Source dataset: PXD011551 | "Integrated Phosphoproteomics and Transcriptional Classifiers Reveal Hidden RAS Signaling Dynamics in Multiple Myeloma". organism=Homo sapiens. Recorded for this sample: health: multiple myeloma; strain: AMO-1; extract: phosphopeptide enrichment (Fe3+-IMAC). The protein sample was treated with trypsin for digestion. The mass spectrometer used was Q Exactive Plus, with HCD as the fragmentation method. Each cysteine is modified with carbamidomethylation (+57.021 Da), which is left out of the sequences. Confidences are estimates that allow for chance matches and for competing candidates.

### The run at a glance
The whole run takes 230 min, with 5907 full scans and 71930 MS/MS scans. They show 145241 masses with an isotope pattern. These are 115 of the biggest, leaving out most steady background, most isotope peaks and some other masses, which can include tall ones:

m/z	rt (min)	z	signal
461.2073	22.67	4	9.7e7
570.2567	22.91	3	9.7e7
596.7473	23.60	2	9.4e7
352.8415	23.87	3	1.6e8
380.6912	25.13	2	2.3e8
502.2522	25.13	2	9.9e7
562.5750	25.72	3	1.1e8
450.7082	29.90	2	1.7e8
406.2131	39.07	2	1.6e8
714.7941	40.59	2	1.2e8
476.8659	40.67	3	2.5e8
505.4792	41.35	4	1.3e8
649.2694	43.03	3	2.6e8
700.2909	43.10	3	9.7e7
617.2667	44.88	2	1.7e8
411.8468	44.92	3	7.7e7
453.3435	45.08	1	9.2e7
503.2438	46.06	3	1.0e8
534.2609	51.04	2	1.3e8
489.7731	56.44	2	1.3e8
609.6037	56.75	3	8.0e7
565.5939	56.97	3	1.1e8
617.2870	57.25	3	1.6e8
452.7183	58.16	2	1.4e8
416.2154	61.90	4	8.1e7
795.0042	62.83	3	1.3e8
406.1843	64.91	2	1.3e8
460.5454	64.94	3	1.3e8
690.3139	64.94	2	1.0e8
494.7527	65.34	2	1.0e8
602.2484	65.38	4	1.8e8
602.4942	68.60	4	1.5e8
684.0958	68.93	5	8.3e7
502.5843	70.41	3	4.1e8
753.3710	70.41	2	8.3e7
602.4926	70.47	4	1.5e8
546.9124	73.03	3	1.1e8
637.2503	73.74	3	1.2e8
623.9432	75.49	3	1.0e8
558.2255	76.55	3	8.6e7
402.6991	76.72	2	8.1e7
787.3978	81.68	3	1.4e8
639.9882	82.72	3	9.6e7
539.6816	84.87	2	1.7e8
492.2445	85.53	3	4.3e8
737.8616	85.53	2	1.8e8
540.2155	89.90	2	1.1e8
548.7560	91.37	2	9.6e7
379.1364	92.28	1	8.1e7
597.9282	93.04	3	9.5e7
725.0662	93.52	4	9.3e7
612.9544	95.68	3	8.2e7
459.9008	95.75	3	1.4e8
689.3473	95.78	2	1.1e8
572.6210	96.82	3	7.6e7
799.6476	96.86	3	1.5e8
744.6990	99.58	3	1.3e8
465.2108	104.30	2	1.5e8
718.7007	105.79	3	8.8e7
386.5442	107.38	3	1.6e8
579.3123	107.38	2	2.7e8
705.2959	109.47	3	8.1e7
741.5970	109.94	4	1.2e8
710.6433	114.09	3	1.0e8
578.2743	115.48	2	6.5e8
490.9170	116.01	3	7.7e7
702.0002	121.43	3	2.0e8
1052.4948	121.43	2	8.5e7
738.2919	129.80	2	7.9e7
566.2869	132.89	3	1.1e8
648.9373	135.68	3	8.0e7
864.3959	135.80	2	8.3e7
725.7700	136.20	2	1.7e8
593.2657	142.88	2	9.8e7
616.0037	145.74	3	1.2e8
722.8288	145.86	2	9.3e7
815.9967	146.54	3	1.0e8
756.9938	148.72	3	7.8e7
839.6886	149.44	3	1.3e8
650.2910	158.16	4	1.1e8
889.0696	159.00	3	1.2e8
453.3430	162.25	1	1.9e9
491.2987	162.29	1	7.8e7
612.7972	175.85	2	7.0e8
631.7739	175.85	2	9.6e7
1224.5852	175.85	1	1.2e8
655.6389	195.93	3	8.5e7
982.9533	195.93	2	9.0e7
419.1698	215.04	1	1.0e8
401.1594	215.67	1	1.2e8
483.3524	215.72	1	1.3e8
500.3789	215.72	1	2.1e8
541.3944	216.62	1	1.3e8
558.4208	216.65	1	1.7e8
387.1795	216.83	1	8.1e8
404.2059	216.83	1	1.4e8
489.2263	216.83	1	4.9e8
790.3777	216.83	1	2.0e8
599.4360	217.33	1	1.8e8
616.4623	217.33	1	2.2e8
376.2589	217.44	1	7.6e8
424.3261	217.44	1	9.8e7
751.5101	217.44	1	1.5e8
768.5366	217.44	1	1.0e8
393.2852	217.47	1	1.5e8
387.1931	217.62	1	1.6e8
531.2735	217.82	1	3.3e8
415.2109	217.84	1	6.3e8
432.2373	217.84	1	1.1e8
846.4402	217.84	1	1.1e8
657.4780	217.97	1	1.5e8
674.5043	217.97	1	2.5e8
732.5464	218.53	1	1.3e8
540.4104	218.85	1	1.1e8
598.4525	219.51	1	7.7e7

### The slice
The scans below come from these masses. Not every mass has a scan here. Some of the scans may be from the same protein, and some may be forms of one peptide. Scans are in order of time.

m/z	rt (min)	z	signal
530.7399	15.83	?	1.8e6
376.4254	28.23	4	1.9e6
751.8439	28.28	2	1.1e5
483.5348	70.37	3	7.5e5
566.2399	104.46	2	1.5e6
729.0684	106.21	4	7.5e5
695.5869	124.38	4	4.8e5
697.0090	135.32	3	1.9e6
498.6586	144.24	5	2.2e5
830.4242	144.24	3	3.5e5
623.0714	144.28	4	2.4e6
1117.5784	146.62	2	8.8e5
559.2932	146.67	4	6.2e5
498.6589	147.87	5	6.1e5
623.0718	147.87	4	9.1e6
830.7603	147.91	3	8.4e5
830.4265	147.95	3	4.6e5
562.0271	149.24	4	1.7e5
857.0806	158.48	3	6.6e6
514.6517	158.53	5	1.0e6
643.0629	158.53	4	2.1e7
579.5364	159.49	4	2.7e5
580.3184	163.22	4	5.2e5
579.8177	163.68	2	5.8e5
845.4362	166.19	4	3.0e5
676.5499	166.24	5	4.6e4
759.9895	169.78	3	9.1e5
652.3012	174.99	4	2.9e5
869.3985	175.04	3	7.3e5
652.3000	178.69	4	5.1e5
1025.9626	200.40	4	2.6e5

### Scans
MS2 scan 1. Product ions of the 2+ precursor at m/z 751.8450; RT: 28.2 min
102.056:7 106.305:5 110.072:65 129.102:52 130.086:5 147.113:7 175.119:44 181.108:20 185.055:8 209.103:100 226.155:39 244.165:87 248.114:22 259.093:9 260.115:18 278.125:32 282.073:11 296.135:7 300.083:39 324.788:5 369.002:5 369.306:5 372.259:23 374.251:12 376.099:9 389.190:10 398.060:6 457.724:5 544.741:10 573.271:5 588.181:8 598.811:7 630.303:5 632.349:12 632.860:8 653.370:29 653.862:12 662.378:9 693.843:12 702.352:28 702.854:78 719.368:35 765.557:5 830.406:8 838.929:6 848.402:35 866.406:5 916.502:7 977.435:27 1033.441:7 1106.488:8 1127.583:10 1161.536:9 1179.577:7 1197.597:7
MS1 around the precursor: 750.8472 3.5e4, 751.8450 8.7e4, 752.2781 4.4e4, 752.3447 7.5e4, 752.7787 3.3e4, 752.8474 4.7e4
Identified fragments: 147.113 [y1], 244.165 [y2], 372.259 [y3], 1127.583 [y9], 209.103 [b2], 376.099 [b3], 588.181 [b5], 129.102 [y1-H2O], 130.086 [y1-NH3], 226.155 [y2-H2O], 598.811 [y10-H3PO4++], 278.125 [b3-H3PO4], 1033.441 [b9-H3PO4], 1161.536 [b10-H3PO4], 181.108 [a2], 702.854 [parent-H3PO4++], 110.072 [immonium H]
ID: HAS[+79.9663]PDKWNDKPK
Est. probability: 99%
Protein: Chromosome alignment-maintaining phosphoprotein 1 (CHAMP1, Q96JM3)

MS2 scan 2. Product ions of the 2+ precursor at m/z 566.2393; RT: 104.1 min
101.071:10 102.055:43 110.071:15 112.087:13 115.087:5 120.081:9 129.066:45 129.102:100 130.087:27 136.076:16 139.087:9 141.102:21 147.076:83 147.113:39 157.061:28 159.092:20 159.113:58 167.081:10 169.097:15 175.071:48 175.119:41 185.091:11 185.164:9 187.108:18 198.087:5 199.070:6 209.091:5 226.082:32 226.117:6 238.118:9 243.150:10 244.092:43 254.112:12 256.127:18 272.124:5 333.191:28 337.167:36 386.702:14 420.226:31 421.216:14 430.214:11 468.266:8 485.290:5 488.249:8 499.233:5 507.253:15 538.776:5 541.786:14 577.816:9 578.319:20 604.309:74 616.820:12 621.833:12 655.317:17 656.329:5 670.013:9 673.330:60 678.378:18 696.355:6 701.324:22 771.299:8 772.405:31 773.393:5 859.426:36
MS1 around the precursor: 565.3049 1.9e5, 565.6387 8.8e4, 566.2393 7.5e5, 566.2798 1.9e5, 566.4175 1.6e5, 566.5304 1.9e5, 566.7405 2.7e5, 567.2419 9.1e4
Identified fragments: 147.113 [y1], 333.191 [y2], 420.226 [y3], 507.253 [y4], 604.309 [y5], 771.299 [y6], 175.071 [b2], 129.102 [y1-H2O], 130.087 [y1-NH3], 673.330 [y6-H3PO4], 337.167 [y6-H3PO4++], 772.405 [y7-H3PO4], 386.702 [y7-H3PO4++], 859.426 [y8-H3PO4], 430.214 [y8-H3PO4++], 157.061 [b2-H2O], 244.092 [b3-H2O], 147.076 [a2], 159.113 [int SV-CO], 167.081 [int PS-H2O], 169.097 [int SV-H2O], 185.091 [int PS], 187.108 [int SV], 254.112 [int PSS-H2O], 272.124 [int PSS], 159.092 [immonium W]
ID: SSSVS[+79.9663]PSSWK
Est. probability: 99%
Protein: Chromosome alignment-maintaining phosphoprotein 1 (CHAMP1, Q96JM3)

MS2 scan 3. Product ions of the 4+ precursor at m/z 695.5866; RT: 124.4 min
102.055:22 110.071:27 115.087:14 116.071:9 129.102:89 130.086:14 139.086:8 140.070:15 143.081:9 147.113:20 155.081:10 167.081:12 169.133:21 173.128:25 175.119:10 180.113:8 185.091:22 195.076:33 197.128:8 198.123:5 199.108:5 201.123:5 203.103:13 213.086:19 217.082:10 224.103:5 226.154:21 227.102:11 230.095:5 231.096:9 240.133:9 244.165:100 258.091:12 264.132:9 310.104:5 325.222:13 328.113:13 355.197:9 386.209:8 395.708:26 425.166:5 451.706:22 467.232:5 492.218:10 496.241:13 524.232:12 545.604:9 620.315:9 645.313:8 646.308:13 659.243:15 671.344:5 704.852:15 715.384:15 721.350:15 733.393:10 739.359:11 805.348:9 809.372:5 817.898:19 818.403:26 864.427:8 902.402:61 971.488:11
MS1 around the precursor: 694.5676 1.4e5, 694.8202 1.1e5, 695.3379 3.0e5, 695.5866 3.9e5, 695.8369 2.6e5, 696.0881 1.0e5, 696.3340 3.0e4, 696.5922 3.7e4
Identified fragments: 147.113 [y1], 244.165 [y2], 645.313 [y6], 805.348 [y7], 902.402 [y8], 451.706 [y8++], 704.852 [y12++], 817.898 [y14++], 545.604 [y14+++], 971.488 [y17++], 231.096 [b2], 129.102 [y1-H2O], 130.086 [y1-NH3], 226.154 [y2-H2O], 355.197 [y3-H2O], 213.086 [b2-H2O], 328.113 [b3-H2O], 425.166 [b4-H2O], 524.232 [b5-H2O], 739.359 [b7-H3PO4], 467.232 [b9-H3PO4++], 809.372 [b14-H2O++], 102.055 [a1], 203.103 [a2], 169.133 [int PV-CO], 197.128 [int PV], 199.108 [int PE-CO], 217.082 [int TD], 227.102 [int PE], 230.095 [int PC-CO], 258.091 [int PC], 325.222 [int PVK], 492.218 [int PVKS[+79.9663]], 620.315 [int PEHQK], 659.243 [int PCNSAE], 733.393 [int PEHQKI], 110.071 [immonium H], 818.403 [y14++ isotope]
ID: ETDPVKS[+79.9663]PPLPEHQKIPCNSAEPK as its M+1 isotope
Est. probability: 85%
Protein: Chromosome alignment-maintaining phosphoprotein 1 (CHAMP1, Q96JM3)

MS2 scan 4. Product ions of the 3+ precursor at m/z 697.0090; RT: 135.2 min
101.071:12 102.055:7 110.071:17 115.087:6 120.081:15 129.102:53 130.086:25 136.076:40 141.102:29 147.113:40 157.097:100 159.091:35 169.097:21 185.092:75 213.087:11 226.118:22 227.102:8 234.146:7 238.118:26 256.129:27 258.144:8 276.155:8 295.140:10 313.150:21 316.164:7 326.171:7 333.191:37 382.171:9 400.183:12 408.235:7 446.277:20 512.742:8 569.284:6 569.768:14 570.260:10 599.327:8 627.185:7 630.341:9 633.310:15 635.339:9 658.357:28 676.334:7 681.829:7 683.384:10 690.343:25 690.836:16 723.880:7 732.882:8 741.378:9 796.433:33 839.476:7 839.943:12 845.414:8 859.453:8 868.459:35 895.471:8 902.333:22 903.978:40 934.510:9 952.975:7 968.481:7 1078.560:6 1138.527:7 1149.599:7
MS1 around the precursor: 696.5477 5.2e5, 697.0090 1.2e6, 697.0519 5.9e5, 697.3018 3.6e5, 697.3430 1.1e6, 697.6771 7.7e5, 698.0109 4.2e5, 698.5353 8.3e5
Identified fragments: 147.113 [y1], 333.191 [y2], 446.277 [y3], 658.357 [y5], 845.414 [y14++], 952.975 [y17++], 185.092 [b2], 256.129 [b3], 313.150 [b4], 400.183 [b5], 895.471 [b9], 129.102 [y1-H2O], 130.086 [y1-NH3], 316.164 [y2-NH3], 968.481 [y9-H3PO4], 683.384 [y12-H3PO4++], 796.433 [y14-H3PO4++], 839.943 [y15-H3PO4++], 868.459 [y16-H3PO4++], 903.978 [y17-H3PO4++], 238.118 [b3-H2O], 295.140 [b4-H2O], 382.171 [b5-H2O], 157.097 [a2], 141.102 [int PA-CO], 169.097 [int PA], 213.087 [int PD], 226.118 [int PAG], 227.102 [int PE], 326.171 [int PDL], 102.055 [immonium E], 159.091 [immonium W]
ID: SPAGSPELRKPSGS[+79.9663]PDLWK
Est. probability: 65%
Could also be: SPAGSPELRKPS[+79.9663]GSPDLWK (confidence 35%)
Protein: Chromosome alignment-maintaining phosphoprotein 1 (CHAMP1, Q96JM3)

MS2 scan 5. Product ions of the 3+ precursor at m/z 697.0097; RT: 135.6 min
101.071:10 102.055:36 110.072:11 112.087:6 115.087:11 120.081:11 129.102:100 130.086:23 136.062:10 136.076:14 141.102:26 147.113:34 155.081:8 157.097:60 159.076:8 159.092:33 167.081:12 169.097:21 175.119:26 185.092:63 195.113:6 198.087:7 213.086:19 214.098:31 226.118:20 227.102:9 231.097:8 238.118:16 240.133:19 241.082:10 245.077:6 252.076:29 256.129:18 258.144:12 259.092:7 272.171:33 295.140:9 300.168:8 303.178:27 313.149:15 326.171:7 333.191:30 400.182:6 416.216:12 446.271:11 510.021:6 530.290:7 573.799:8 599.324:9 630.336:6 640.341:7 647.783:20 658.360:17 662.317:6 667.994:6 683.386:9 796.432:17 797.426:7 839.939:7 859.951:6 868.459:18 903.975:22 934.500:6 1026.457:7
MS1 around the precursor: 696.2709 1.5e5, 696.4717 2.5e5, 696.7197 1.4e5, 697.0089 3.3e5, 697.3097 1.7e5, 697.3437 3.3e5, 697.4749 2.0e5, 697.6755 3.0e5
Identified fragments: 147.113 [y1], 333.191 [y2], 446.271 [y3], 658.360 [y5], 667.994 [y18+++], 185.092 [b2], 256.129 [b3], 313.149 [b4], 400.182 [b5], 129.102 [y1-H2O], 130.086 [y1-NH3], 640.341 [y5-H2O], 683.386 [y12-H3PO4++], 796.432 [y14-H3PO4++], 839.939 [y15-H3PO4++], 868.459 [y16-H3PO4++], 903.975 [y17-H3PO4++], 167.081 [b2-H2O], 238.118 [b3-H2O], 295.140 [b4-H2O], 157.097 [a2], 226.118 [int PAG], 326.171 [int PDL], 102.055 [immonium E], 112.087 [immonium R-NH3], 159.092 [immonium W]
ID: SPAGSPELRKPSGS[+79.9663]PDLWK
Est. probability: 75%
Could also be: SPAGSPELRKPS[+79.9663]GSPDLWK (confidence 25%)
Protein: Chromosome alignment-maintaining phosphoprotein 1 (CHAMP1, Q96JM3)

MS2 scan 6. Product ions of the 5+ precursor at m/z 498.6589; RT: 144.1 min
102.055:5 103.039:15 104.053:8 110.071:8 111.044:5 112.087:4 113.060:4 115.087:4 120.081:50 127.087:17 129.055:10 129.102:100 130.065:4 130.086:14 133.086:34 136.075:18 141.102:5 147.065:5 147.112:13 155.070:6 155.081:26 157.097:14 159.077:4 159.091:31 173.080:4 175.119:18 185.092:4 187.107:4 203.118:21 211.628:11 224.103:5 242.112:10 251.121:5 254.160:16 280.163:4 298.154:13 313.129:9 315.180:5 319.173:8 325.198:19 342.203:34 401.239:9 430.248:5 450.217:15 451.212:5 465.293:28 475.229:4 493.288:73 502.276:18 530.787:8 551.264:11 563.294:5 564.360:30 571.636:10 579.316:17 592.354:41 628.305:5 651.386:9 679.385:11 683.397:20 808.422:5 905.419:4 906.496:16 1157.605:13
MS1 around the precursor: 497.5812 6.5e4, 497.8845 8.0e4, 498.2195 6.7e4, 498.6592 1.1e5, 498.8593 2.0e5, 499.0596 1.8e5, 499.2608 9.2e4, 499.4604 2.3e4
Identified fragments: 147.112 [y1], 430.248 [y3], 683.397 [y5], 342.203 [y5++], 551.264 [y9++], 628.305 [y11++], 254.160 [b2], 325.198 [b3], 211.628 [b4++], 493.288 [b5], 592.354 [b6], 679.385 [b7], 129.102 [y1-H2O], 130.086 [y1-NH3], 315.180 [y2-H2O], 906.496 [y8-H3PO4], 502.276 [y9-H3PO4++], 530.787 [y10-H3PO4++], 1157.605 [y11-H3PO4], 579.316 [y11-H3PO4++], 808.422 [y15-H3PO4++], 203.118 [b4-NH3++], 465.293 [a5], 564.360 [a6], 127.087 [int PG-CO], 155.081 [int PG], 157.097 [int SP-CO], 185.092 [int SP], 187.107 [int VS], 224.103 [int SPG-H2O], 242.112 [int SPG], 112.087 [immonium R-NH3], 159.091 [immonium W]
ID: RPAPAVSPGSWKPGPPGS[+79.9663]PRPWK
Est. probability: 99%
Protein: Chromosome alignment-maintaining phosphoprotein 1 (CHAMP1, Q96JM3)

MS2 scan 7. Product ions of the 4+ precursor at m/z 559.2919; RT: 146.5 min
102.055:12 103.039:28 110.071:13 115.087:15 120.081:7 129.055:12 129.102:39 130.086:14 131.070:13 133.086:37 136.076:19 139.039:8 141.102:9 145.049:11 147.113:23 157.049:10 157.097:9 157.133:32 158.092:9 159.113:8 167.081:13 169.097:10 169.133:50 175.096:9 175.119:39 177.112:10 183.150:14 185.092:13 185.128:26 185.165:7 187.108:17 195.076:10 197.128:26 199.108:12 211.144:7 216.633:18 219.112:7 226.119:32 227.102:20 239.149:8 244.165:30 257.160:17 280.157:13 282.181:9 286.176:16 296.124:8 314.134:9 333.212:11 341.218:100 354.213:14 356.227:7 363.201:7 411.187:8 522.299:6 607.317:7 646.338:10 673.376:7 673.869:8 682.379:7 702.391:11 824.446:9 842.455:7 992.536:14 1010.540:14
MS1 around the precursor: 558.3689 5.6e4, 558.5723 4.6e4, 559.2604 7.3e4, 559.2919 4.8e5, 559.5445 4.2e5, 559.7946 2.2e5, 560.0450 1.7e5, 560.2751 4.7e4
Identified fragments: 147.113 [y1], 333.212 [y3], 280.157 [y5++], 646.338 [y6], 842.455 [y8], 1010.540 [y10], 682.379 [y13++], 185.128 [b2], 282.181 [b3], 129.102 [y1-H2O], 130.086 [y1-NH3], 824.446 [y8-H2O], 992.536 [y10-H2O], 673.376 [y13-H2O++], 673.869 [y13-NH3++], 157.133 [a2], 102.055 [immonium E]
ID: LAPVPS[+79.9663]PEPQKPAPVSPESVK
Est. probability: 90%
Protein: Chromosome alignment-maintaining phosphoprotein 1 (CHAMP1, Q96JM3)

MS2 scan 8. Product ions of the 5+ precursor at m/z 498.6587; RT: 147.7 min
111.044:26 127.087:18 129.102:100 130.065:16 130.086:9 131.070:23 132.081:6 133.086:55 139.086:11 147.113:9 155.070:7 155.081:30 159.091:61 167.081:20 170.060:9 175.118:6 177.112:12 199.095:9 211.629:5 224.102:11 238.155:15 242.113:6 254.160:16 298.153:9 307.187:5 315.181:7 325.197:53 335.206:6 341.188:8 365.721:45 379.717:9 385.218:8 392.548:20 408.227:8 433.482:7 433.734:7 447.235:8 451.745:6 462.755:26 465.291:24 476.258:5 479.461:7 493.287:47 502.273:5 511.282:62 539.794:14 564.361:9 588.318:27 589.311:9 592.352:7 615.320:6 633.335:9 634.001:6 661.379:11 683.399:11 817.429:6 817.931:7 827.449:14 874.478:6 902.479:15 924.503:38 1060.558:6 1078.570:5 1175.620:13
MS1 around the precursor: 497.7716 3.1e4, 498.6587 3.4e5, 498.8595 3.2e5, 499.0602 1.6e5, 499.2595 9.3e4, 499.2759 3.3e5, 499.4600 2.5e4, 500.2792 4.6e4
The same precursor as scan 6, but 4 min later. A modification may sit on another residue here, which would move the fragments between the two sites. The peaks in common include that scan's b2, b3, b4++, b5, b6, y1 and y5.
Identified fragments: 147.113 [y1], 683.399 [y5], 827.449 [y7], 924.503 [y8], 462.755 [y8++], 511.282 [y9++], 341.188 [y9+++], 1078.570 [y10], 539.794 [y10++], 1175.620 [y11], 588.318 [y11++], 392.548 [y11+++], 817.429 [y15++], 254.160 [b2], 325.197 [b3], 211.629 [b4++], 493.287 [b5], 592.352 [b6], 129.102 [y1-H2O], 130.086 [y1-NH3], 315.181 [y2-H2O], 502.273 [y9-H2O++], 1060.558 [y10-H2O], 307.187 [b3-H2O], 476.258 [b5-NH3], 661.379 [b7-H3PO4], 379.717 [b8-H3PO4++], 408.227 [b9-H3PO4++], 902.479 [b10-H3PO4], 451.745 [b10-H3PO4++], 465.291 [a5], 564.361 [a6], 127.087 [int PG-CO], 155.081 [int PG], 224.102 [int PGS-H2O], 242.113 [int PGS], 159.091 [immonium W], 817.931 [y15++ isotope]
ID: RPAPAVS[+79.9663]PGSWKPGPPGSPRPWK
Est. probability: 99%
Protein: Chromosome alignment-maintaining phosphoprotein 1 (CHAMP1, Q96JM3)

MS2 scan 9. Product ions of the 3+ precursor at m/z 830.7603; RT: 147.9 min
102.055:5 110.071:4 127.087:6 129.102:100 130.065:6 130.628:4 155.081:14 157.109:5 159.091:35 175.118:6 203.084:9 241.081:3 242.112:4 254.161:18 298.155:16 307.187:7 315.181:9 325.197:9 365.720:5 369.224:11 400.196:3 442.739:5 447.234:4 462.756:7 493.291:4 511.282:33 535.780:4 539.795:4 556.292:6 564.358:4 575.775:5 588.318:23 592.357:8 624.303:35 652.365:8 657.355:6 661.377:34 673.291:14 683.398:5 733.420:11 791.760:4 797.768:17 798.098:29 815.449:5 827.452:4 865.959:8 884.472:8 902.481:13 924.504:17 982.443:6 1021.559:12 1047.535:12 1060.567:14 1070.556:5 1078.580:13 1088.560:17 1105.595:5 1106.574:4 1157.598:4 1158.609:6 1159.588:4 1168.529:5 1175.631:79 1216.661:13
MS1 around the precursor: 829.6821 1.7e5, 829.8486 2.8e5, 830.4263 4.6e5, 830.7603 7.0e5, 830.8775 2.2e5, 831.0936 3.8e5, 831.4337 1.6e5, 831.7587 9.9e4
Identified fragments: 683.398 [y5], 827.452 [y7], 924.504 [y8], 462.756 [y8++], 1021.559 [y9], 511.282 [y9++], 1078.580 [y10], 539.795 [y10++], 1175.631 [y11], 588.318 [y11++], 652.365 [y12++], 865.959 [y16++], 254.161 [b2], 325.197 [b3], 493.291 [b5], 592.357 [b6], 129.102 [y1-H2O], 315.181 [y2-H2O], 1060.567 [y10-H2O], 1158.609 [y11-NH3], 307.187 [b3-H2O], 661.377 [b7-H3PO4], 815.449 [b9-H3PO4], 902.481 [b10-H3PO4], 982.443 [b10-H2O], 1088.560 [b11-H3PO4], 1168.529 [b11-H2O], 1216.661 [b12-H3PO4], 657.355 [b13-H3PO4++], 564.358 [a6], 797.768 [parent-H3PO4+++], 127.087 [int PG-CO], 155.081 [int PG], 242.112 [int PGS], 159.091 [immonium W], 798.098 [parent-H3PO4+++ isotope]
ID: RPAPAVS[+79.9663]PGSWKPGPPGSPRPWK as its M+1 isotope
Est. probability: 99%
Protein: Chromosome alignment-maintaining phosphoprotein 1 (CHAMP1, Q96JM3)

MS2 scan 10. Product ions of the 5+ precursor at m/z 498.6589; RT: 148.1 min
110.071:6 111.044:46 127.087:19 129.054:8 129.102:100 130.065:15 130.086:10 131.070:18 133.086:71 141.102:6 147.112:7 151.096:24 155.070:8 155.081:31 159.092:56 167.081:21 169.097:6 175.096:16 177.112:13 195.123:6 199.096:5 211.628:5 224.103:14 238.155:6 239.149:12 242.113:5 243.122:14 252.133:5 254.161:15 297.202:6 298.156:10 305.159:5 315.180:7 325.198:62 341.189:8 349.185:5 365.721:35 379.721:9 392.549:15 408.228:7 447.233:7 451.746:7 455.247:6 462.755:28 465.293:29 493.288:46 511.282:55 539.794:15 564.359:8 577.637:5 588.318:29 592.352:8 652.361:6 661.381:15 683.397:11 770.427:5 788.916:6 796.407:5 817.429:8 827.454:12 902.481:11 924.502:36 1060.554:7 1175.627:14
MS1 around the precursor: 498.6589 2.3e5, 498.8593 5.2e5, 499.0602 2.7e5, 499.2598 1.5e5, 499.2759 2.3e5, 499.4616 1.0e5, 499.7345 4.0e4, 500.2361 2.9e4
The same precursor as scan 6, but 4 min later. A modification may sit on another residue here, which would move the fragments between the two sites. The peaks in common include scan 6's b2, b3, b4++, b5, b6, y1 and y5.
Identified fragments: 147.112 [y1], 683.397 [y5], 770.427 [y6], 827.454 [y7], 924.502 [y8], 462.755 [y8++], 511.282 [y9++], 341.189 [y9+++], 539.794 [y10++], 1175.627 [y11], 588.318 [y11++], 392.549 [y11+++], 652.361 [y12++], 788.916 [y14++], 817.429 [y15++], 577.637 [y16+++], 254.161 [b2], 325.198 [b3], 211.628 [b4++], 493.288 [b5], 592.352 [b6], 129.102 [y1-H2O], 130.086 [y1-NH3], 315.180 [y2-H2O], 1060.554 [y10-H2O], 661.381 [b7-H3PO4], 379.721 [b8-H3PO4++], 408.228 [b9-H3PO4++], 902.481 [b10-H3PO4], 451.746 [b10-H3PO4++], 297.202 [a3], 465.293 [a5], 564.359 [a6], 127.087 [int PG-CO], 141.102 [int PA-CO], 155.081 [int PG], 169.097 [int PA], 224.103 [int PGS-H2O], 242.113 [int PGS], 252.133 [int PGP], 349.185 [int PGPP], 159.092 [immonium W]
ID: RPAPAVS[+79.9663]PGSWKPGPPGSPRPWK
Est. probability: 99%
Protein: Chromosome alignment-maintaining phosphoprotein 1 (CHAMP1, Q96JM3)

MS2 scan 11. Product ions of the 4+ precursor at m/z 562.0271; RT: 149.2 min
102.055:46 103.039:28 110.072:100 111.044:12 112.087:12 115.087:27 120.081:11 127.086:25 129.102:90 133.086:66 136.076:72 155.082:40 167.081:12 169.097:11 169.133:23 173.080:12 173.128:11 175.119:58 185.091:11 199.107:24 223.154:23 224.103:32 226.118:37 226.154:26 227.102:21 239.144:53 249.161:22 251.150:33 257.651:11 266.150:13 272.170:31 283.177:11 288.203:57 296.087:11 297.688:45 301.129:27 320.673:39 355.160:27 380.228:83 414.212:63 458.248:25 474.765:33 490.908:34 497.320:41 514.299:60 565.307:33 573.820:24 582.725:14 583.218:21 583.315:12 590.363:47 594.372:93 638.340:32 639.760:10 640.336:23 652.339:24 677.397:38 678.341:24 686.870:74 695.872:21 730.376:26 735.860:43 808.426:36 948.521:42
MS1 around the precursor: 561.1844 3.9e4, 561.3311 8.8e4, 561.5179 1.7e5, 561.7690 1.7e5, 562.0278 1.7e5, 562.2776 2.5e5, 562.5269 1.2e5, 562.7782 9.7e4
Identified fragments: 175.119 [y1], 288.203 [y2], 514.299 [y4], 257.651 [y4++], 226.154 [b2], 283.177 [b3], 380.228 [b4], 239.144 [b5++], 590.363 [b6], 677.397 [b7], 583.315 [y5-H3PO4], 640.336 [y6-H3PO4], 320.673 [y6-H3PO4++], 808.426 [y8-H3PO4], 735.860 [y13-H3PO4++], 266.150 [b3-NH3], 133.086 [b3-H2O++], 226.118 [int PAG], 102.055 [immonium E], 112.087 [immonium R-NH3]
ID: KPGPPLSPEIRS[+79.9663]PAGS[+79.9663]PELR
Est. probability: 95%
Protein: Chromosome alignment-maintaining phosphoprotein 1 (CHAMP1, Q96JM3)

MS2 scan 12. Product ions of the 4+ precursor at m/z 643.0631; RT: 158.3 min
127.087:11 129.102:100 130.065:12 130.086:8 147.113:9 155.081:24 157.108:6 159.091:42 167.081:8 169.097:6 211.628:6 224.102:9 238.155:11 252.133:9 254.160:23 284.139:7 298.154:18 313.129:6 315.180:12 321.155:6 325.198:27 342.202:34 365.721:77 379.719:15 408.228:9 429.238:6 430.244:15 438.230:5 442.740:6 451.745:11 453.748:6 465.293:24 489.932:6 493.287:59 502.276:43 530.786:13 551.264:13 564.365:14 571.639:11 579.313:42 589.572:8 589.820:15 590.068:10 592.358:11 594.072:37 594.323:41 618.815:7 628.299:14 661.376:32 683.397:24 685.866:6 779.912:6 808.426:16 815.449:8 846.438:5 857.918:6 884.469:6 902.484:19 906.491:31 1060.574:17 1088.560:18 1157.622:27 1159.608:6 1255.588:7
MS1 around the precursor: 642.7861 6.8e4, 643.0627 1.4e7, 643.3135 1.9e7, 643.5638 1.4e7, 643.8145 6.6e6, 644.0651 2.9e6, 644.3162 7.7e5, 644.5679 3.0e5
Against scan 6, the neutral mass is about 79.97 Da heavier. Shared peaks include that scan's b5, b6, y1, y3, y5, y5++, y9++ and y11++.
Identified fragments: 147.113 [y1], 430.244 [y3], 683.397 [y5], 342.202 [y5++], 284.139 [y6+++], 551.264 [y9++], 1255.588 [y11], 628.299 [y11++], 254.160 [b2], 325.198 [b3], 211.628 [b4++], 493.287 [b5], 592.358 [b6], 129.102 [y1-H2O], 130.086 [y1-NH3], 315.180 [y2-H2O], 906.491 [y8-H3PO4], 453.748 [y8-H3PO4++], 502.276 [y9-H3PO4++], 1060.574 [y10-H3PO4], 530.786 [y10-H3PO4++], 1157.622 [y11-H3PO4], 579.313 [y11-H3PO4++], 779.912 [y14-H3PO4++], 808.426 [y15-H3PO4++], 661.376 [b7-H3PO4], 379.719 [b8-H3PO4++], 815.449 [b9-H3PO4], 408.228 [b9-H3PO4++], 902.484 [b10-H3PO4], 451.745 [b10-H3PO4++], 1088.560 [b11-H3PO4], 685.866 [b14-H3PO4++], 465.293 [a5], 127.087 [int PG-CO], 155.081 [int PG], 169.097 [int PA], 252.133 [int PGP], 159.091 [immonium W]
ID: RPAPAVS[+79.9663]PGSWKPGPPGS[+79.9663]PRPWK
Est. probability: 99%
Protein: Chromosome alignment-maintaining phosphoprotein 1 (CHAMP1, Q96JM3)

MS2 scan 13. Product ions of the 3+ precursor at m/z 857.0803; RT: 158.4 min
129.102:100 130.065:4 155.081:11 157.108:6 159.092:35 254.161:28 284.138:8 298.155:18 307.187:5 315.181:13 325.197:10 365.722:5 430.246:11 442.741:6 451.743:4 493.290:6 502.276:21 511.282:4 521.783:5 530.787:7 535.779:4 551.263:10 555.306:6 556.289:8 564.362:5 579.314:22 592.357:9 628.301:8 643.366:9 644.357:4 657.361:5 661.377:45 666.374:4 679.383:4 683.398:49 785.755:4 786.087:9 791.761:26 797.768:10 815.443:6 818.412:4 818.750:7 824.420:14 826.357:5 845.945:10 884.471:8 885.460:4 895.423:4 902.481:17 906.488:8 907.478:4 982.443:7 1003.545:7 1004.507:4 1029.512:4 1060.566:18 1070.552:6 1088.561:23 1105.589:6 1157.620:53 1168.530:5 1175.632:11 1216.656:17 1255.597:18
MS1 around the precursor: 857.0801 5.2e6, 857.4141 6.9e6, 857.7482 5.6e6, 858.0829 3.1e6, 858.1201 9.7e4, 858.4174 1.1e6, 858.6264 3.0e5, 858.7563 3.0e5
Same neutral mass as scan 12, in a different charge state and at about the same time. The peaks in common include that scan's b3, b5, b6, y3, y5, y9++, y11 and y11++.
Identified fragments: 430.246 [y3], 683.398 [y5], 551.263 [y9++], 1255.597 [y11], 628.301 [y11++], 254.161 [b2], 325.197 [b3], 493.290 [b5], 592.357 [b6], 129.102 [y1-H2O], 315.181 [y2-H2O], 666.374 [y5-NH3], 906.488 [y8-H3PO4], 1003.545 [y9-H3PO4], 502.276 [y9-H3PO4++], 1060.566 [y10-H3PO4], 530.787 [y10-H3PO4++], 1157.620 [y11-H3PO4], 579.314 [y11-H3PO4++], 643.366 [y12-H3PO4++], 307.187 [b3-H2O], 661.377 [b7-H3PO4], 815.443 [b9-H3PO4], 895.423 [b9-H2O], 902.481 [b10-H3PO4], 982.443 [b10-H2O], 451.743 [b10-H3PO4++], 1088.561 [b11-H3PO4], 1168.530 [b11-H2O], 1216.656 [b12-H3PO4], 657.361 [b13-H3PO4++], 564.362 [a6], 824.420 [parent-H3PO4+++], 155.081 [int PG], 284.138 [int PW], 556.289 [int PGSWK], 159.092 [immonium W]
ID: RPAPAVS[+79.9663]PGSWKPGPPGS[+79.9663]PRPWK
Est. probability: 80%
Could also be: RPAPAVSPGS[+79.9663]WKPGPPGS[+79.9663]PRPWK (confidence 15%)
Protein: Chromosome alignment-maintaining phosphoprotein 1 (CHAMP1, Q96JM3)

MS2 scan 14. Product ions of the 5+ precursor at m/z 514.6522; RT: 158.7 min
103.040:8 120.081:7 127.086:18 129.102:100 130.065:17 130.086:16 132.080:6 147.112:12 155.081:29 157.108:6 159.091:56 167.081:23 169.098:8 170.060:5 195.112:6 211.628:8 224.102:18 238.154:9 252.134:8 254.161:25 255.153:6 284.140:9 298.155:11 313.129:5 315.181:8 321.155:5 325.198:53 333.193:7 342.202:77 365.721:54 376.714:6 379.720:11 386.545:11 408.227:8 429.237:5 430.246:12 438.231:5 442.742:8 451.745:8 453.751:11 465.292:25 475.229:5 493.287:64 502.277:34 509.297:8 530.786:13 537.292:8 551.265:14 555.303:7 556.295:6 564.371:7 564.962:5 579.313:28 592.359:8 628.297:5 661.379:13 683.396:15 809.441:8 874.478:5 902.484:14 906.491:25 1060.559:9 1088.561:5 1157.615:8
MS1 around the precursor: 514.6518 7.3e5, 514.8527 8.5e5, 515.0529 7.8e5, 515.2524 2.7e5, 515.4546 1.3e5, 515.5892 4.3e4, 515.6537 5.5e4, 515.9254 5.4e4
Same neutral mass as scan 12, in a different charge state and at about the same time. The peaks in common include scan 12's b6, y1, y3, y5, y5++, y6+++, y9++ and y11++.
Identified fragments: 147.112 [y1], 333.193 [y2], 430.246 [y3], 683.396 [y5], 342.202 [y5++], 284.140 [y6+++], 551.265 [y9++], 628.297 [y11++], 254.161 [b2], 325.198 [b3], 211.628 [b4++], 493.287 [b5], 592.359 [b6], 129.102 [y1-H2O], 130.086 [y1-NH3], 315.181 [y2-H2O], 376.714 [y6-H3PO4++], 809.441 [y7-H3PO4], 906.491 [y8-H3PO4], 453.751 [y8-H3PO4++], 502.277 [y9-H3PO4++], 1060.559 [y10-H3PO4], 530.786 [y10-H3PO4++], 1157.615 [y11-H3PO4], 579.313 [y11-H3PO4++], 661.379 [b7-H3PO4], 379.720 [b8-H3PO4++], 408.227 [b9-H3PO4++], 902.484 [b10-H3PO4], 451.745 [b10-H3PO4++], 1088.561 [b11-H3PO4], 465.292 [a5], 127.086 [int PG-CO], 155.081 [int PG], 169.098 [int PA], 195.112 [int PP], 252.134 [int PGP], 537.292 [int PRPW], 159.091 [immonium W]
ID: RPAPAVS[+79.9663]PGSWKPGPPGS[+79.9663]PRPWK
Est. probability: 98%
Protein: Chromosome alignment-maintaining phosphoprotein 1 (CHAMP1, Q96JM3)

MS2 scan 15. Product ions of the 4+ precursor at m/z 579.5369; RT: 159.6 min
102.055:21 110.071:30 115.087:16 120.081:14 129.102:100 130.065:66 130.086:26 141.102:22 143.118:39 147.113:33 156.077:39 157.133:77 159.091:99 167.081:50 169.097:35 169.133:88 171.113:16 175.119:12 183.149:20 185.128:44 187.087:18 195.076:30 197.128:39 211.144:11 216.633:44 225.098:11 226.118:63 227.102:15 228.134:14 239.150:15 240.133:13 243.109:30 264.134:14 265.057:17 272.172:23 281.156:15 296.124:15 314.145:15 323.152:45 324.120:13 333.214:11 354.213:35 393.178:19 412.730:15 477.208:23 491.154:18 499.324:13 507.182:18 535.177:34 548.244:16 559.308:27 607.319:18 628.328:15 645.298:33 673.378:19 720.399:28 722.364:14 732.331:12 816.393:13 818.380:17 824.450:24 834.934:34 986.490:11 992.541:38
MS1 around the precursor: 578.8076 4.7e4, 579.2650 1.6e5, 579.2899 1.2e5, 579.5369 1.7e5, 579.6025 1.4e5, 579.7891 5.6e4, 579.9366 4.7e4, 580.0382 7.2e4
Identified fragments: 147.113 [y1], 333.214 [y3], 559.308 [y5], 722.364 [y13++], 185.128 [b2], 645.298 [b6], 129.102 [y1-H2O], 130.086 [y1-NH3], 628.328 [y6-H3PO4], 824.450 [y8-H3PO4], 412.730 [y8-H3PO4++], 992.541 [y10-H3PO4], 673.378 [y13-H3PO4++], 157.133 [a2], 354.213 [int PQK], 491.154 [int PS[+79.9663]PE], 102.055 [immonium E]
ID: LAPVPS[+79.9663]PEPQKPAPVS[+79.9663]PESVK as its M+1 isotope
Est. probability: 90%
Protein: Chromosome alignment-maintaining phosphoprotein 1 (CHAMP1, Q96JM3)

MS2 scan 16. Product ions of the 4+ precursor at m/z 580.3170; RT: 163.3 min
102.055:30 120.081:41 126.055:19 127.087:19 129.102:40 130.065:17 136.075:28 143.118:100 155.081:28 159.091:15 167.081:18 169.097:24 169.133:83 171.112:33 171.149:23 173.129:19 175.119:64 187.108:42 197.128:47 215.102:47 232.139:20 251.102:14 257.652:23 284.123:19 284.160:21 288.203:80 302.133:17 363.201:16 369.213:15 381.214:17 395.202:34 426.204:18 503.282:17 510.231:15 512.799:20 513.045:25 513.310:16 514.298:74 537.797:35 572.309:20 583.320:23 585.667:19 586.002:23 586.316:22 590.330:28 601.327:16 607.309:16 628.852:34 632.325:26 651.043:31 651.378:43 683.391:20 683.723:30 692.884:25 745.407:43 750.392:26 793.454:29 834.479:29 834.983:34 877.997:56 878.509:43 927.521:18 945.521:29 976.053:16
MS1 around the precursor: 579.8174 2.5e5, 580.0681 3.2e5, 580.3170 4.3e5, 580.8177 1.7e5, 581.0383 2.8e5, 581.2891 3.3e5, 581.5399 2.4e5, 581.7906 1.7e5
Identified fragments: 175.119 [y1], 288.203 [y2], 514.298 [y4], 257.652 [y4++], 171.112 [b2], 583.320 [y5-H3PO4], 793.454 [y7-H3PO4], 834.479 [y15-H3PO4++], 877.997 [y16-H3PO4++], 976.053 [y18-H3PO4++], 143.118 [a2], 284.160 [int PVS], 381.214 [int PPVS], 607.309 [int PPVSPE], 102.055 [immonium E], 834.983 [y15-H3PO4++ isotope]
ID: AVPPVSPELRKPGPPLS[+79.9663]PEIR as its M+2 isotope
Est. probability: 90%
Could also be: AVPPVS[+79.9663]PELRKPGPPLSPEIR as its M+2 isotope (confidence 5%)
Protein: Chromosome alignment-maintaining phosphoprotein 1 (CHAMP1, Q96JM3)

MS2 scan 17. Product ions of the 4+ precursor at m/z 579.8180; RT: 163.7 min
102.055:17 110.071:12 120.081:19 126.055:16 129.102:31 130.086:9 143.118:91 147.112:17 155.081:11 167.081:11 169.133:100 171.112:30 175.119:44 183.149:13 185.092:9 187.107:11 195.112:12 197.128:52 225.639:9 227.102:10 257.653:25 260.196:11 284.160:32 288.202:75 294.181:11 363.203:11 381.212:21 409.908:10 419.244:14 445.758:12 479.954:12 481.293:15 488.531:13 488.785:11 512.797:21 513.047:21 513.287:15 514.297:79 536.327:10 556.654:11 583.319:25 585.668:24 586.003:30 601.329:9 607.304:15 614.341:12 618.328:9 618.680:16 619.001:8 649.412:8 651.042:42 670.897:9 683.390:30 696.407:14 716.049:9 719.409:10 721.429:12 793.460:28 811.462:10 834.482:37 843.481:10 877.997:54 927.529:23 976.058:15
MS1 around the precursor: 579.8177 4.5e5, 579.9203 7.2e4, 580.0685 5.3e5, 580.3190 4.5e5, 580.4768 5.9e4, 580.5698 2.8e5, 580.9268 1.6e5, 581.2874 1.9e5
Identified fragments: 175.119 [y1], 288.202 [y2], 514.297 [y4], 257.653 [y4++], 618.328 [y16+++], 716.049 [y19+++], 171.112 [b2], 583.319 [y5-H3PO4], 696.407 [y6-H3PO4], 793.460 [y7-H3PO4], 445.758 [y8-H3PO4++], 721.429 [y13-H3PO4++], 834.482 [y15-H3PO4++], 877.997 [y16-H3PO4++], 927.529 [y17-H3PO4++], 976.058 [y18-H3PO4++], 143.118 [a2], 155.081 [int PG], 167.081 [int SP-H2O], 169.133 [int VP-CO], 185.092 [int SP], 187.107 [int VS], 195.112 [int PP], 197.128 [int VP], 227.102 [int PE], 284.160 [int PVS], 294.181 [int VPP], 381.212 [int PPVS], 607.304 [int PPVSPE], 102.055 [immonium E]
ID: AVPPVSPELRKPGPPLS[+79.9663]PEIR
Est. probability: 90%
Could also be: AVPPVS[+79.9663]PELRKPGPPLSPEIR (confidence 5%)
Protein: Chromosome alignment-maintaining phosphoprotein 1 (CHAMP1, Q96JM3)

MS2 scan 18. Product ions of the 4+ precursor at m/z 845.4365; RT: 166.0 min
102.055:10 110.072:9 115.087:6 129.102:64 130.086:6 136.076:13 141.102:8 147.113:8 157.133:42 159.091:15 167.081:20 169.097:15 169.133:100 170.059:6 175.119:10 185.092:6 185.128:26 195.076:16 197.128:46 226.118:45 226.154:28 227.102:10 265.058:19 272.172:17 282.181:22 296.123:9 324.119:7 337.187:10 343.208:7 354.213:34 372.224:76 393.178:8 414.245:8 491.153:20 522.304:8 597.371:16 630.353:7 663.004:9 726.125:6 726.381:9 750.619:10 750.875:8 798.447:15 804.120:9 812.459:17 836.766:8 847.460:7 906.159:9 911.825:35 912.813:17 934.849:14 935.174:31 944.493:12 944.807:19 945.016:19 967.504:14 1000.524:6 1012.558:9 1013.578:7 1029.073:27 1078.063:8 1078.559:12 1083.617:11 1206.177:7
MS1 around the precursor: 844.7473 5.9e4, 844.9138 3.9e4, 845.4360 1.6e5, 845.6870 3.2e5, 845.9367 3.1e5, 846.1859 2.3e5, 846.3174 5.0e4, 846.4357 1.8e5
Against scan 7, this peptide measures about 1144.58 Da heavier. Shared peaks include that scan's b2, b3 and y1.
Identified fragments: 147.113 [y1], 372.224 [y3], 597.371 [y5], 798.447 [y7], 1083.617 [y10], 812.459 [y15++], 1078.063 [y20++], 185.128 [b2], 282.181 [b3], 129.102 [y1-H2O], 130.086 [y1-NH3], 354.213 [y3-H2O], 1029.073 [y20-H3PO4++], 157.133 [a2], 491.153 [int PS[+79.9663]PE], 522.304 [int PQKPA], 102.055 [immonium E], 1078.559 [y20++ isotope]
ID: LAPVPS[+79.9663]PEPQKPAPVS[+79.9663]PESVKATLSNPKPQK
Est. probability: 90%
Protein: Chromosome alignment-maintaining phosphoprotein 1 (CHAMP1, Q96JM3)

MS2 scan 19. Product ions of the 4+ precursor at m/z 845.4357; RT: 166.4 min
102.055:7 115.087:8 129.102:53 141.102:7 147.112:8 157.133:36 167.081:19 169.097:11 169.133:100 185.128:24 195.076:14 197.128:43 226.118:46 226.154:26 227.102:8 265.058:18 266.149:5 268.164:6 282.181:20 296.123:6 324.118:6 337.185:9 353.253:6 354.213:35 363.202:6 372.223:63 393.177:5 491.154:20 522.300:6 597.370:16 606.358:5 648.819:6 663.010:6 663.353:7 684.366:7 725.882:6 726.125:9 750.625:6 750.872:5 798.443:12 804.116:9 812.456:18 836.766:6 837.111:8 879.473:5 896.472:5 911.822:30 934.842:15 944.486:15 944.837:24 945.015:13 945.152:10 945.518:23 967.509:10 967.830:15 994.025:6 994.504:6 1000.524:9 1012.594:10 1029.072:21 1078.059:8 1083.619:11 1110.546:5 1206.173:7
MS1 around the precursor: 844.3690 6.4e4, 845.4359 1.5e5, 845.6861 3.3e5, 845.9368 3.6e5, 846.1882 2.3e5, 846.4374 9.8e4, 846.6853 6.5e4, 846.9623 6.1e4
The same precursor as scan 18 and at about the same time. Shared peaks include that scan's b3, y1, y3, y5, y7, y10, y15++ and y20++.
Identified fragments: 147.112 [y1], 372.223 [y3], 597.370 [y5], 798.443 [y7], 1083.619 [y10], 606.358 [y11++], 812.456 [y15++], 663.010 [y18+++], 1078.059 [y20++], 185.128 [b2], 282.181 [b3], 129.102 [y1-H2O], 354.213 [y3-H2O], 1029.072 [y20-H3PO4++], 157.133 [a2], 266.149 [int PAP], 268.164 [int APV], 491.154 [int PS[+79.9663]PE], 522.300 [int PQKPA], 102.055 [immonium E]
ID: LAPVPS[+79.9663]PEPQKPAPVS[+79.9663]PESVKATLSNPKPQK
Est. probability: 90%
Protein: Chromosome alignment-maintaining phosphoprotein 1 (CHAMP1, Q96JM3)

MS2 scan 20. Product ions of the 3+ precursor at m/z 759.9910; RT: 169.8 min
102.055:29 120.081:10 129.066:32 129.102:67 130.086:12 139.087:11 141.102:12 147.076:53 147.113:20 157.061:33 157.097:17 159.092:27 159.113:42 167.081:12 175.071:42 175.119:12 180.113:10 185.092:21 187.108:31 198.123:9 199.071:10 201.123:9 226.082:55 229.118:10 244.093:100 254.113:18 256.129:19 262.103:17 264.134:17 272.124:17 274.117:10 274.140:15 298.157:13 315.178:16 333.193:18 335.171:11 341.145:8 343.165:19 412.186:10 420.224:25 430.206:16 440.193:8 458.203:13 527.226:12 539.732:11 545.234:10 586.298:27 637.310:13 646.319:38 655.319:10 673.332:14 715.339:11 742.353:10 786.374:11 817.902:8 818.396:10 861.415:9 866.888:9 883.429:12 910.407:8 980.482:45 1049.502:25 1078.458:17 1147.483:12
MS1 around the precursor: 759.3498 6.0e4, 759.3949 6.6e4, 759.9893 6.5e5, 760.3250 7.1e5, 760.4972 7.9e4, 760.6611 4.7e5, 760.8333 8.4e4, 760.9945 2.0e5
Against scan 2, the neutral mass is about 1146.49 Da heavier. The peaks in common include that scan's b2, y1, y2 and y3.
Identified fragments: 147.113 [y1], 333.193 [y2], 420.224 [y3], 646.319 [y5], 1078.458 [y9], 539.732 [y9++], 175.071 [b2], 262.103 [b3], 129.102 [y1-H2O], 130.086 [y1-NH3], 715.339 [y6-H3PO4], 786.374 [y7-H3PO4], 883.429 [y8-H3PO4], 980.482 [y9-H3PO4], 1147.483 [y10-H3PO4], 866.888 [y15-H3PO4++], 910.407 [y16-H3PO4++], 157.061 [b2-H2O], 244.093 [b3-H2O], 343.165 [b4-H2O], 147.076 [a2], 157.097 [int SP-CO], 159.113 [int SV-CO], 167.081 [int SP-H2O], 185.092 [int SP], 187.108 [int SV], 254.113 [int SPS-H2O], 256.129 [int SSV-H2O], 272.124 [int SPS], 274.117 [int SW], 274.140 [int SSV], 458.203 [int PSSW], 586.298 [int PSSWK], 102.055 [immonium E], 159.092 [immonium W]
ID: SSSVSPSSWKS[+79.9663]PPAS[+79.9663]PESWK
Est. probability: 80%
Could also be: SSSVSPS[+79.9663]SWKSPPAS[+79.9663]PESWK (confidence 10%); SSSVSPSS[+79.9663]WKSPPAS[+79.9663]PESWK (confidence 5%)
Protein: Chromosome alignment-maintaining phosphoprotein 1 (CHAMP1, Q96JM3)

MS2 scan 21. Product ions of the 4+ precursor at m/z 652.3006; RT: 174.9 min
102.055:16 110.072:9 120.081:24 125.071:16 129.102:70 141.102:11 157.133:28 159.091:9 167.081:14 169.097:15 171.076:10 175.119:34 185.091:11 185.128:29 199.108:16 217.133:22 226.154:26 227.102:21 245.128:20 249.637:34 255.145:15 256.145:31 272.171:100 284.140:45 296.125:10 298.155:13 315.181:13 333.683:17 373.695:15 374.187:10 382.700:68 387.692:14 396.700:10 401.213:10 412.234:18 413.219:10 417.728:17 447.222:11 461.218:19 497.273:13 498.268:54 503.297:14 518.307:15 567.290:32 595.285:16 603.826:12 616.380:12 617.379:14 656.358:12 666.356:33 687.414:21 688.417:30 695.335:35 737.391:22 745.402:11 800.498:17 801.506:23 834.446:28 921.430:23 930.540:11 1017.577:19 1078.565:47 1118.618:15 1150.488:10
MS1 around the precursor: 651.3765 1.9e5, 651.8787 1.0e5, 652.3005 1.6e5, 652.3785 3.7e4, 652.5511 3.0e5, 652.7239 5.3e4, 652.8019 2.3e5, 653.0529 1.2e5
Identified fragments: 175.119 [y1], 272.171 [y2], 401.213 [y3], 498.268 [y4], 249.637 [y4++], 226.154 [b2], 497.273 [b5], 255.145 [y2-NH3], 567.290 [y5-H3PO4], 666.356 [y6-H3PO4], 333.683 [y6-H3PO4++], 737.391 [y7-H3PO4], 834.446 [y8-H3PO4], 417.728 [y8-H3PO4++], 1078.565 [y10-H3PO4], 745.402 [y13-H3PO4++], 695.335 [b7-H3PO4], 396.700 [b8-H3PO4++], 921.430 [b9-H3PO4], 461.218 [b9-H3PO4++], 141.102 [int PA-CO], 167.081 [int PS-H2O], 169.097 [int PA], 185.091 [int PS], 199.108 [int PE-CO], 217.133 [int PF-CO], 227.102 [int PE], 245.128 [int PF], 256.145 [int PW-CO], 284.140 [int PW], 315.181 [int WK], 412.234 [int PWK], 413.219 [int PFPA], 656.358 [int PWKPF], 102.055 [immonium E], 120.081 [immonium F], 159.091 [immonium W]
ID: KPSPSES[+79.9663]PEPWKPFPAVS[+79.9663]PEPR
Est. probability: 90%
Could also be: KPS[+79.9663]PSESPEPWKPFPAVS[+79.9663]PEPR (confidence 5%)
Protein: Chromosome alignment-maintaining phosphoprotein 1 (CHAMP1, Q96JM3)

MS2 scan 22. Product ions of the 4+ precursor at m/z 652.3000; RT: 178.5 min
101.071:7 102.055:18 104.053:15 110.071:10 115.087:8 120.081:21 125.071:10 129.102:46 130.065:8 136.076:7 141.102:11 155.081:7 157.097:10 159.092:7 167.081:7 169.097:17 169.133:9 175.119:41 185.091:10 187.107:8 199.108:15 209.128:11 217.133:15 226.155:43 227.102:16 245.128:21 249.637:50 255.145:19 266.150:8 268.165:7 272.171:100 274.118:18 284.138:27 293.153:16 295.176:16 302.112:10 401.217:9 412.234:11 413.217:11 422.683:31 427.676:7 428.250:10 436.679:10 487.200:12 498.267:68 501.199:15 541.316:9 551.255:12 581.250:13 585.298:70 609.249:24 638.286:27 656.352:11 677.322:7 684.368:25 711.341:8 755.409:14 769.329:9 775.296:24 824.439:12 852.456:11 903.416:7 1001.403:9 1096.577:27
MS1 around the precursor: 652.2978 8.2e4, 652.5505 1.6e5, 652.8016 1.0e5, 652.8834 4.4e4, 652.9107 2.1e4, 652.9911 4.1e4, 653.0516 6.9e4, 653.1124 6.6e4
The same precursor as scan 21, but 4 min later. A modification may sit on another residue here, which would move the fragments between the two sites. Recurring here: scan 21's b2, y1, y2, y3, y4 and y4++.
Identified fragments: 175.119 [y1], 272.171 [y2], 401.217 [y3], 498.267 [y4], 249.637 [y4++], 585.298 [y5], 293.153 [y5++], 684.368 [y6], 755.409 [y7], 852.456 [y8], 1096.577 [y10], 677.322 [y17+++], 226.155 [b2], 255.145 [y2-NH3], 209.128 [b2-NH3], 295.176 [b3-H3PO4], 775.296 [b7-H3PO4], 436.679 [b8-H3PO4++], 1001.403 [b9-H3PO4], 501.199 [b9-H3PO4++], 141.102 [int PA-CO], 157.097 [int PS-CO], 167.081 [int PS-H2O], 169.097 [int PA], 185.091 [int PS], 187.107 [int VS], 199.108 [int PE-CO], 217.133 [int PF-CO], 227.102 [int PE], 245.128 [int PF], 268.165 [int PAV], 284.138 [int PW], 412.234 [int PWK], 413.217 [int PFPA], 656.352 [int PWKPF], 102.055 [immonium E], 120.081 [immonium F], 159.092 [immonium W]
ID: KPS[+79.9663]PSES[+79.9663]PEPWKPFPAVSPEPR
Est. probability: 80%
Could also be: KPS[+79.9663]PS[+79.9663]ESPEPWKPFPAVSPEPR (confidence 10%); KPSPS[+79.9663]ES[+79.9663]PEPWKPFPAVSPEPR (confidence 5%)
Protein: Chromosome alignment-maintaining phosphoprotein 1 (CHAMP1, Q96JM3)

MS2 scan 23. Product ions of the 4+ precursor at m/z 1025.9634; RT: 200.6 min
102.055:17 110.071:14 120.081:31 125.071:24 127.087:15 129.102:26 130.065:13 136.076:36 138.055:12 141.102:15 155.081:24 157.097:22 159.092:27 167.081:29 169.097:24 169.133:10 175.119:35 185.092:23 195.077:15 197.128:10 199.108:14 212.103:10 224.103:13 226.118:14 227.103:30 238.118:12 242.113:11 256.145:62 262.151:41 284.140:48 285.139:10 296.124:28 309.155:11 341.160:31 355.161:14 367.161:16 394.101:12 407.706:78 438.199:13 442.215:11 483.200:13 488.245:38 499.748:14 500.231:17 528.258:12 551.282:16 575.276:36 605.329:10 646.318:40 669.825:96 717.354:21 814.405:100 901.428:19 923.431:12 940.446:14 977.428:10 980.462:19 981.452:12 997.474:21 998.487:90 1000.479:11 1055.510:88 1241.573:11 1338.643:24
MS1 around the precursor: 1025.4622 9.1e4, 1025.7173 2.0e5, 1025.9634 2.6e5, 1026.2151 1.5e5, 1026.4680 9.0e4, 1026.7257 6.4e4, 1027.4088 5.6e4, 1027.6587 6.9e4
Identified fragments: 175.119 [y1], 262.151 [y2], 488.245 [y4], 575.276 [y5], 646.318 [y6], 717.354 [y7], 814.405 [y8], 407.706 [y8++], 901.428 [y9], 998.487 [y10], 499.748 [y10++], 1055.510 [y11], 528.258 [y11++], 1338.643 [y13], 669.825 [y13++], 500.231 [b4], 940.446 [b8], 997.474 [b9], 442.215 [y9-H2O++], 981.452 [y10-NH3], 483.200 [b4-NH3], 923.431 [b8-NH3], 127.087 [int GP-CO], 141.102 [int PA-CO], 155.081 [int GP], 157.097 [int PS-CO], 167.081 [int PS-H2O], 169.097 [int PA], 169.133 [int PV-CO], 185.092 [int PS], 197.128 [int PV], 199.108 [int PE-CO], 224.103 [int GPS-H2O], 227.103 [int PE], 242.113 [int GPS], 256.145 [int PW-CO], 284.140 [int PW], 341.160 [int PWG], 394.101 [int S[+79.9663]PE], 102.055 [immonium E], 110.071 [immonium H], 120.081 [immonium F], 159.092 [immonium W]
ID: QSHFPETLGPPSASS[+79.9663]PES[+79.9663]PVLAASPEPWGPSPAASPESR as its M+2 isotope
Est. probability: 25%
Could also be: QSHFPETLGPPSASS[+79.9663]PESPVLAAS[+79.9663]PEPWGPSPAASPESR as its M+2 isotope (confidence 15%); QSHFPETLGPPSASSPES[+79.9663]PVLAAS[+79.9663]PEPWGPSPAASPESR as its M+2 isotope (confidence 15%); QSHFPETLGPPS[+79.9663]ASS[+79.9663]PESPVLAASPEPWGPSPAASPESR as its M+2 isotope (confidence 5%)
Protein: Chromosome alignment-maintaining phosphoprotein 1 (CHAMP1, Q96JM3), if the peptide is right

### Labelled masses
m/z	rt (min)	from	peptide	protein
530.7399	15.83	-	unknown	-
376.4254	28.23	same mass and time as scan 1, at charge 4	HAS[+79.9663]PDKWNDKPK	CHAMP1
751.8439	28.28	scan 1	HAS[+79.9663]PDKWNDKPK	CHAMP1
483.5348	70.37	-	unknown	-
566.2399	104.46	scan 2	SSSVS[+79.9663]PSSWK	CHAMP1
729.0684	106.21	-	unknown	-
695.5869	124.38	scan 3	ETDPVKS[+79.9663]PPLPEHQKIPCNSAEPK as its M+1 isotope	CHAMP1
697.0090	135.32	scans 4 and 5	SPAGSPELRKPSGS[+79.9663]PDLWK (site uncertain)	CHAMP1
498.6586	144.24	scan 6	RPAPAVSPGSWKPGPPGS[+79.9663]PRPWK	CHAMP1
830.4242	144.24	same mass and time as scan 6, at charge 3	RPAPAVSPGSWKPGPPGS[+79.9663]PRPWK	CHAMP1
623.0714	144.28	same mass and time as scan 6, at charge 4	RPAPAVSPGSWKPGPPGS[+79.9663]PRPWK	CHAMP1
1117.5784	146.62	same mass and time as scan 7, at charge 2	LAPVPS[+79.9663]PEPQKPAPVSPESVK	CHAMP1
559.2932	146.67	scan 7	LAPVPS[+79.9663]PEPQKPAPVSPESVK	CHAMP1
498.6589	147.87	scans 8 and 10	RPAPAVS[+79.9663]PGSWKPGPPGSPRPWK	CHAMP1
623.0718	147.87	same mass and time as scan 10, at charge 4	RPAPAVS[+79.9663]PGSWKPGPPGSPRPWK	CHAMP1
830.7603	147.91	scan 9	RPAPAVS[+79.9663]PGSWKPGPPGSPRPWK as its M+1 isotope	CHAMP1
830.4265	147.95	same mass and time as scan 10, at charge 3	RPAPAVS[+79.9663]PGSWKPGPPGSPRPWK	CHAMP1
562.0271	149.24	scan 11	KPGPPLSPEIRS[+79.9663]PAGS[+79.9663]PELR	CHAMP1
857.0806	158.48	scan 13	RPAPAVS[+79.9663]PGSWKPGPPGS[+79.9663]PRPWK (site uncertain)	CHAMP1
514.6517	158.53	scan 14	RPAPAVS[+79.9663]PGSWKPGPPGS[+79.9663]PRPWK	CHAMP1
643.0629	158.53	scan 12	RPAPAVS[+79.9663]PGSWKPGPPGS[+79.9663]PRPWK	CHAMP1
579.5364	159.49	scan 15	LAPVPS[+79.9663]PEPQKPAPVS[+79.9663]PESVK as its M+1 isotope	CHAMP1
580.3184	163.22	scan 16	AVPPVSPELRKPGPPLS[+79.9663]PEIR as its M+2 isotope (site uncertain)	CHAMP1
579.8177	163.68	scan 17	AVPPVSPELRKPGPPLS[+79.9663]PEIR (site uncertain)	CHAMP1
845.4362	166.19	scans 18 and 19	LAPVPS[+79.9663]PEPQKPAPVS[+79.9663]PESVKATLSNPKPQK	CHAMP1
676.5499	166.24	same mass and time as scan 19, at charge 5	LAPVPS[+79.9663]PEPQKPAPVS[+79.9663]PESVKATLSNPKPQK	CHAMP1
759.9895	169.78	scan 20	SSSVSPSSWKS[+79.9663]PPAS[+79.9663]PESWK (site uncertain)	CHAMP1
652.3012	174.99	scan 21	KPSPSES[+79.9663]PEPWKPFPAVS[+79.9663]PEPR (site uncertain)	CHAMP1
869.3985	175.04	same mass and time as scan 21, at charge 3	KPSPSES[+79.9663]PEPWKPFPAVS[+79.9663]PEPR (site uncertain)	CHAMP1
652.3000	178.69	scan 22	KPS[+79.9663]PSES[+79.9663]PEPWKPFPAVSPEPR (site uncertain)	CHAMP1
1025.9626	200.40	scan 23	QSHFPETLGPPSASS[+79.9663]PES[+79.9663]PVLAASPEPWGPSPAASPESR as its M+2 isotope (only a guess)	CHAMP1, if the peptide is right

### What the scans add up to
- Scans 1, 2, 3, 4, 5, 6, 7, 8, 9, 10, 11, 12, 13, 14, 15, 16, 17, 18, 19, 20, 21 and 22: 11 peptides of Chromosome alignment-maintaining phosphoprotein 1 (CHAMP1, Q96JM3). These scans cover residues 85-96, 102-125, 199-229, 280-324, 372-391 and 411-450 of its 812 residues. Scan 23 may belong here too.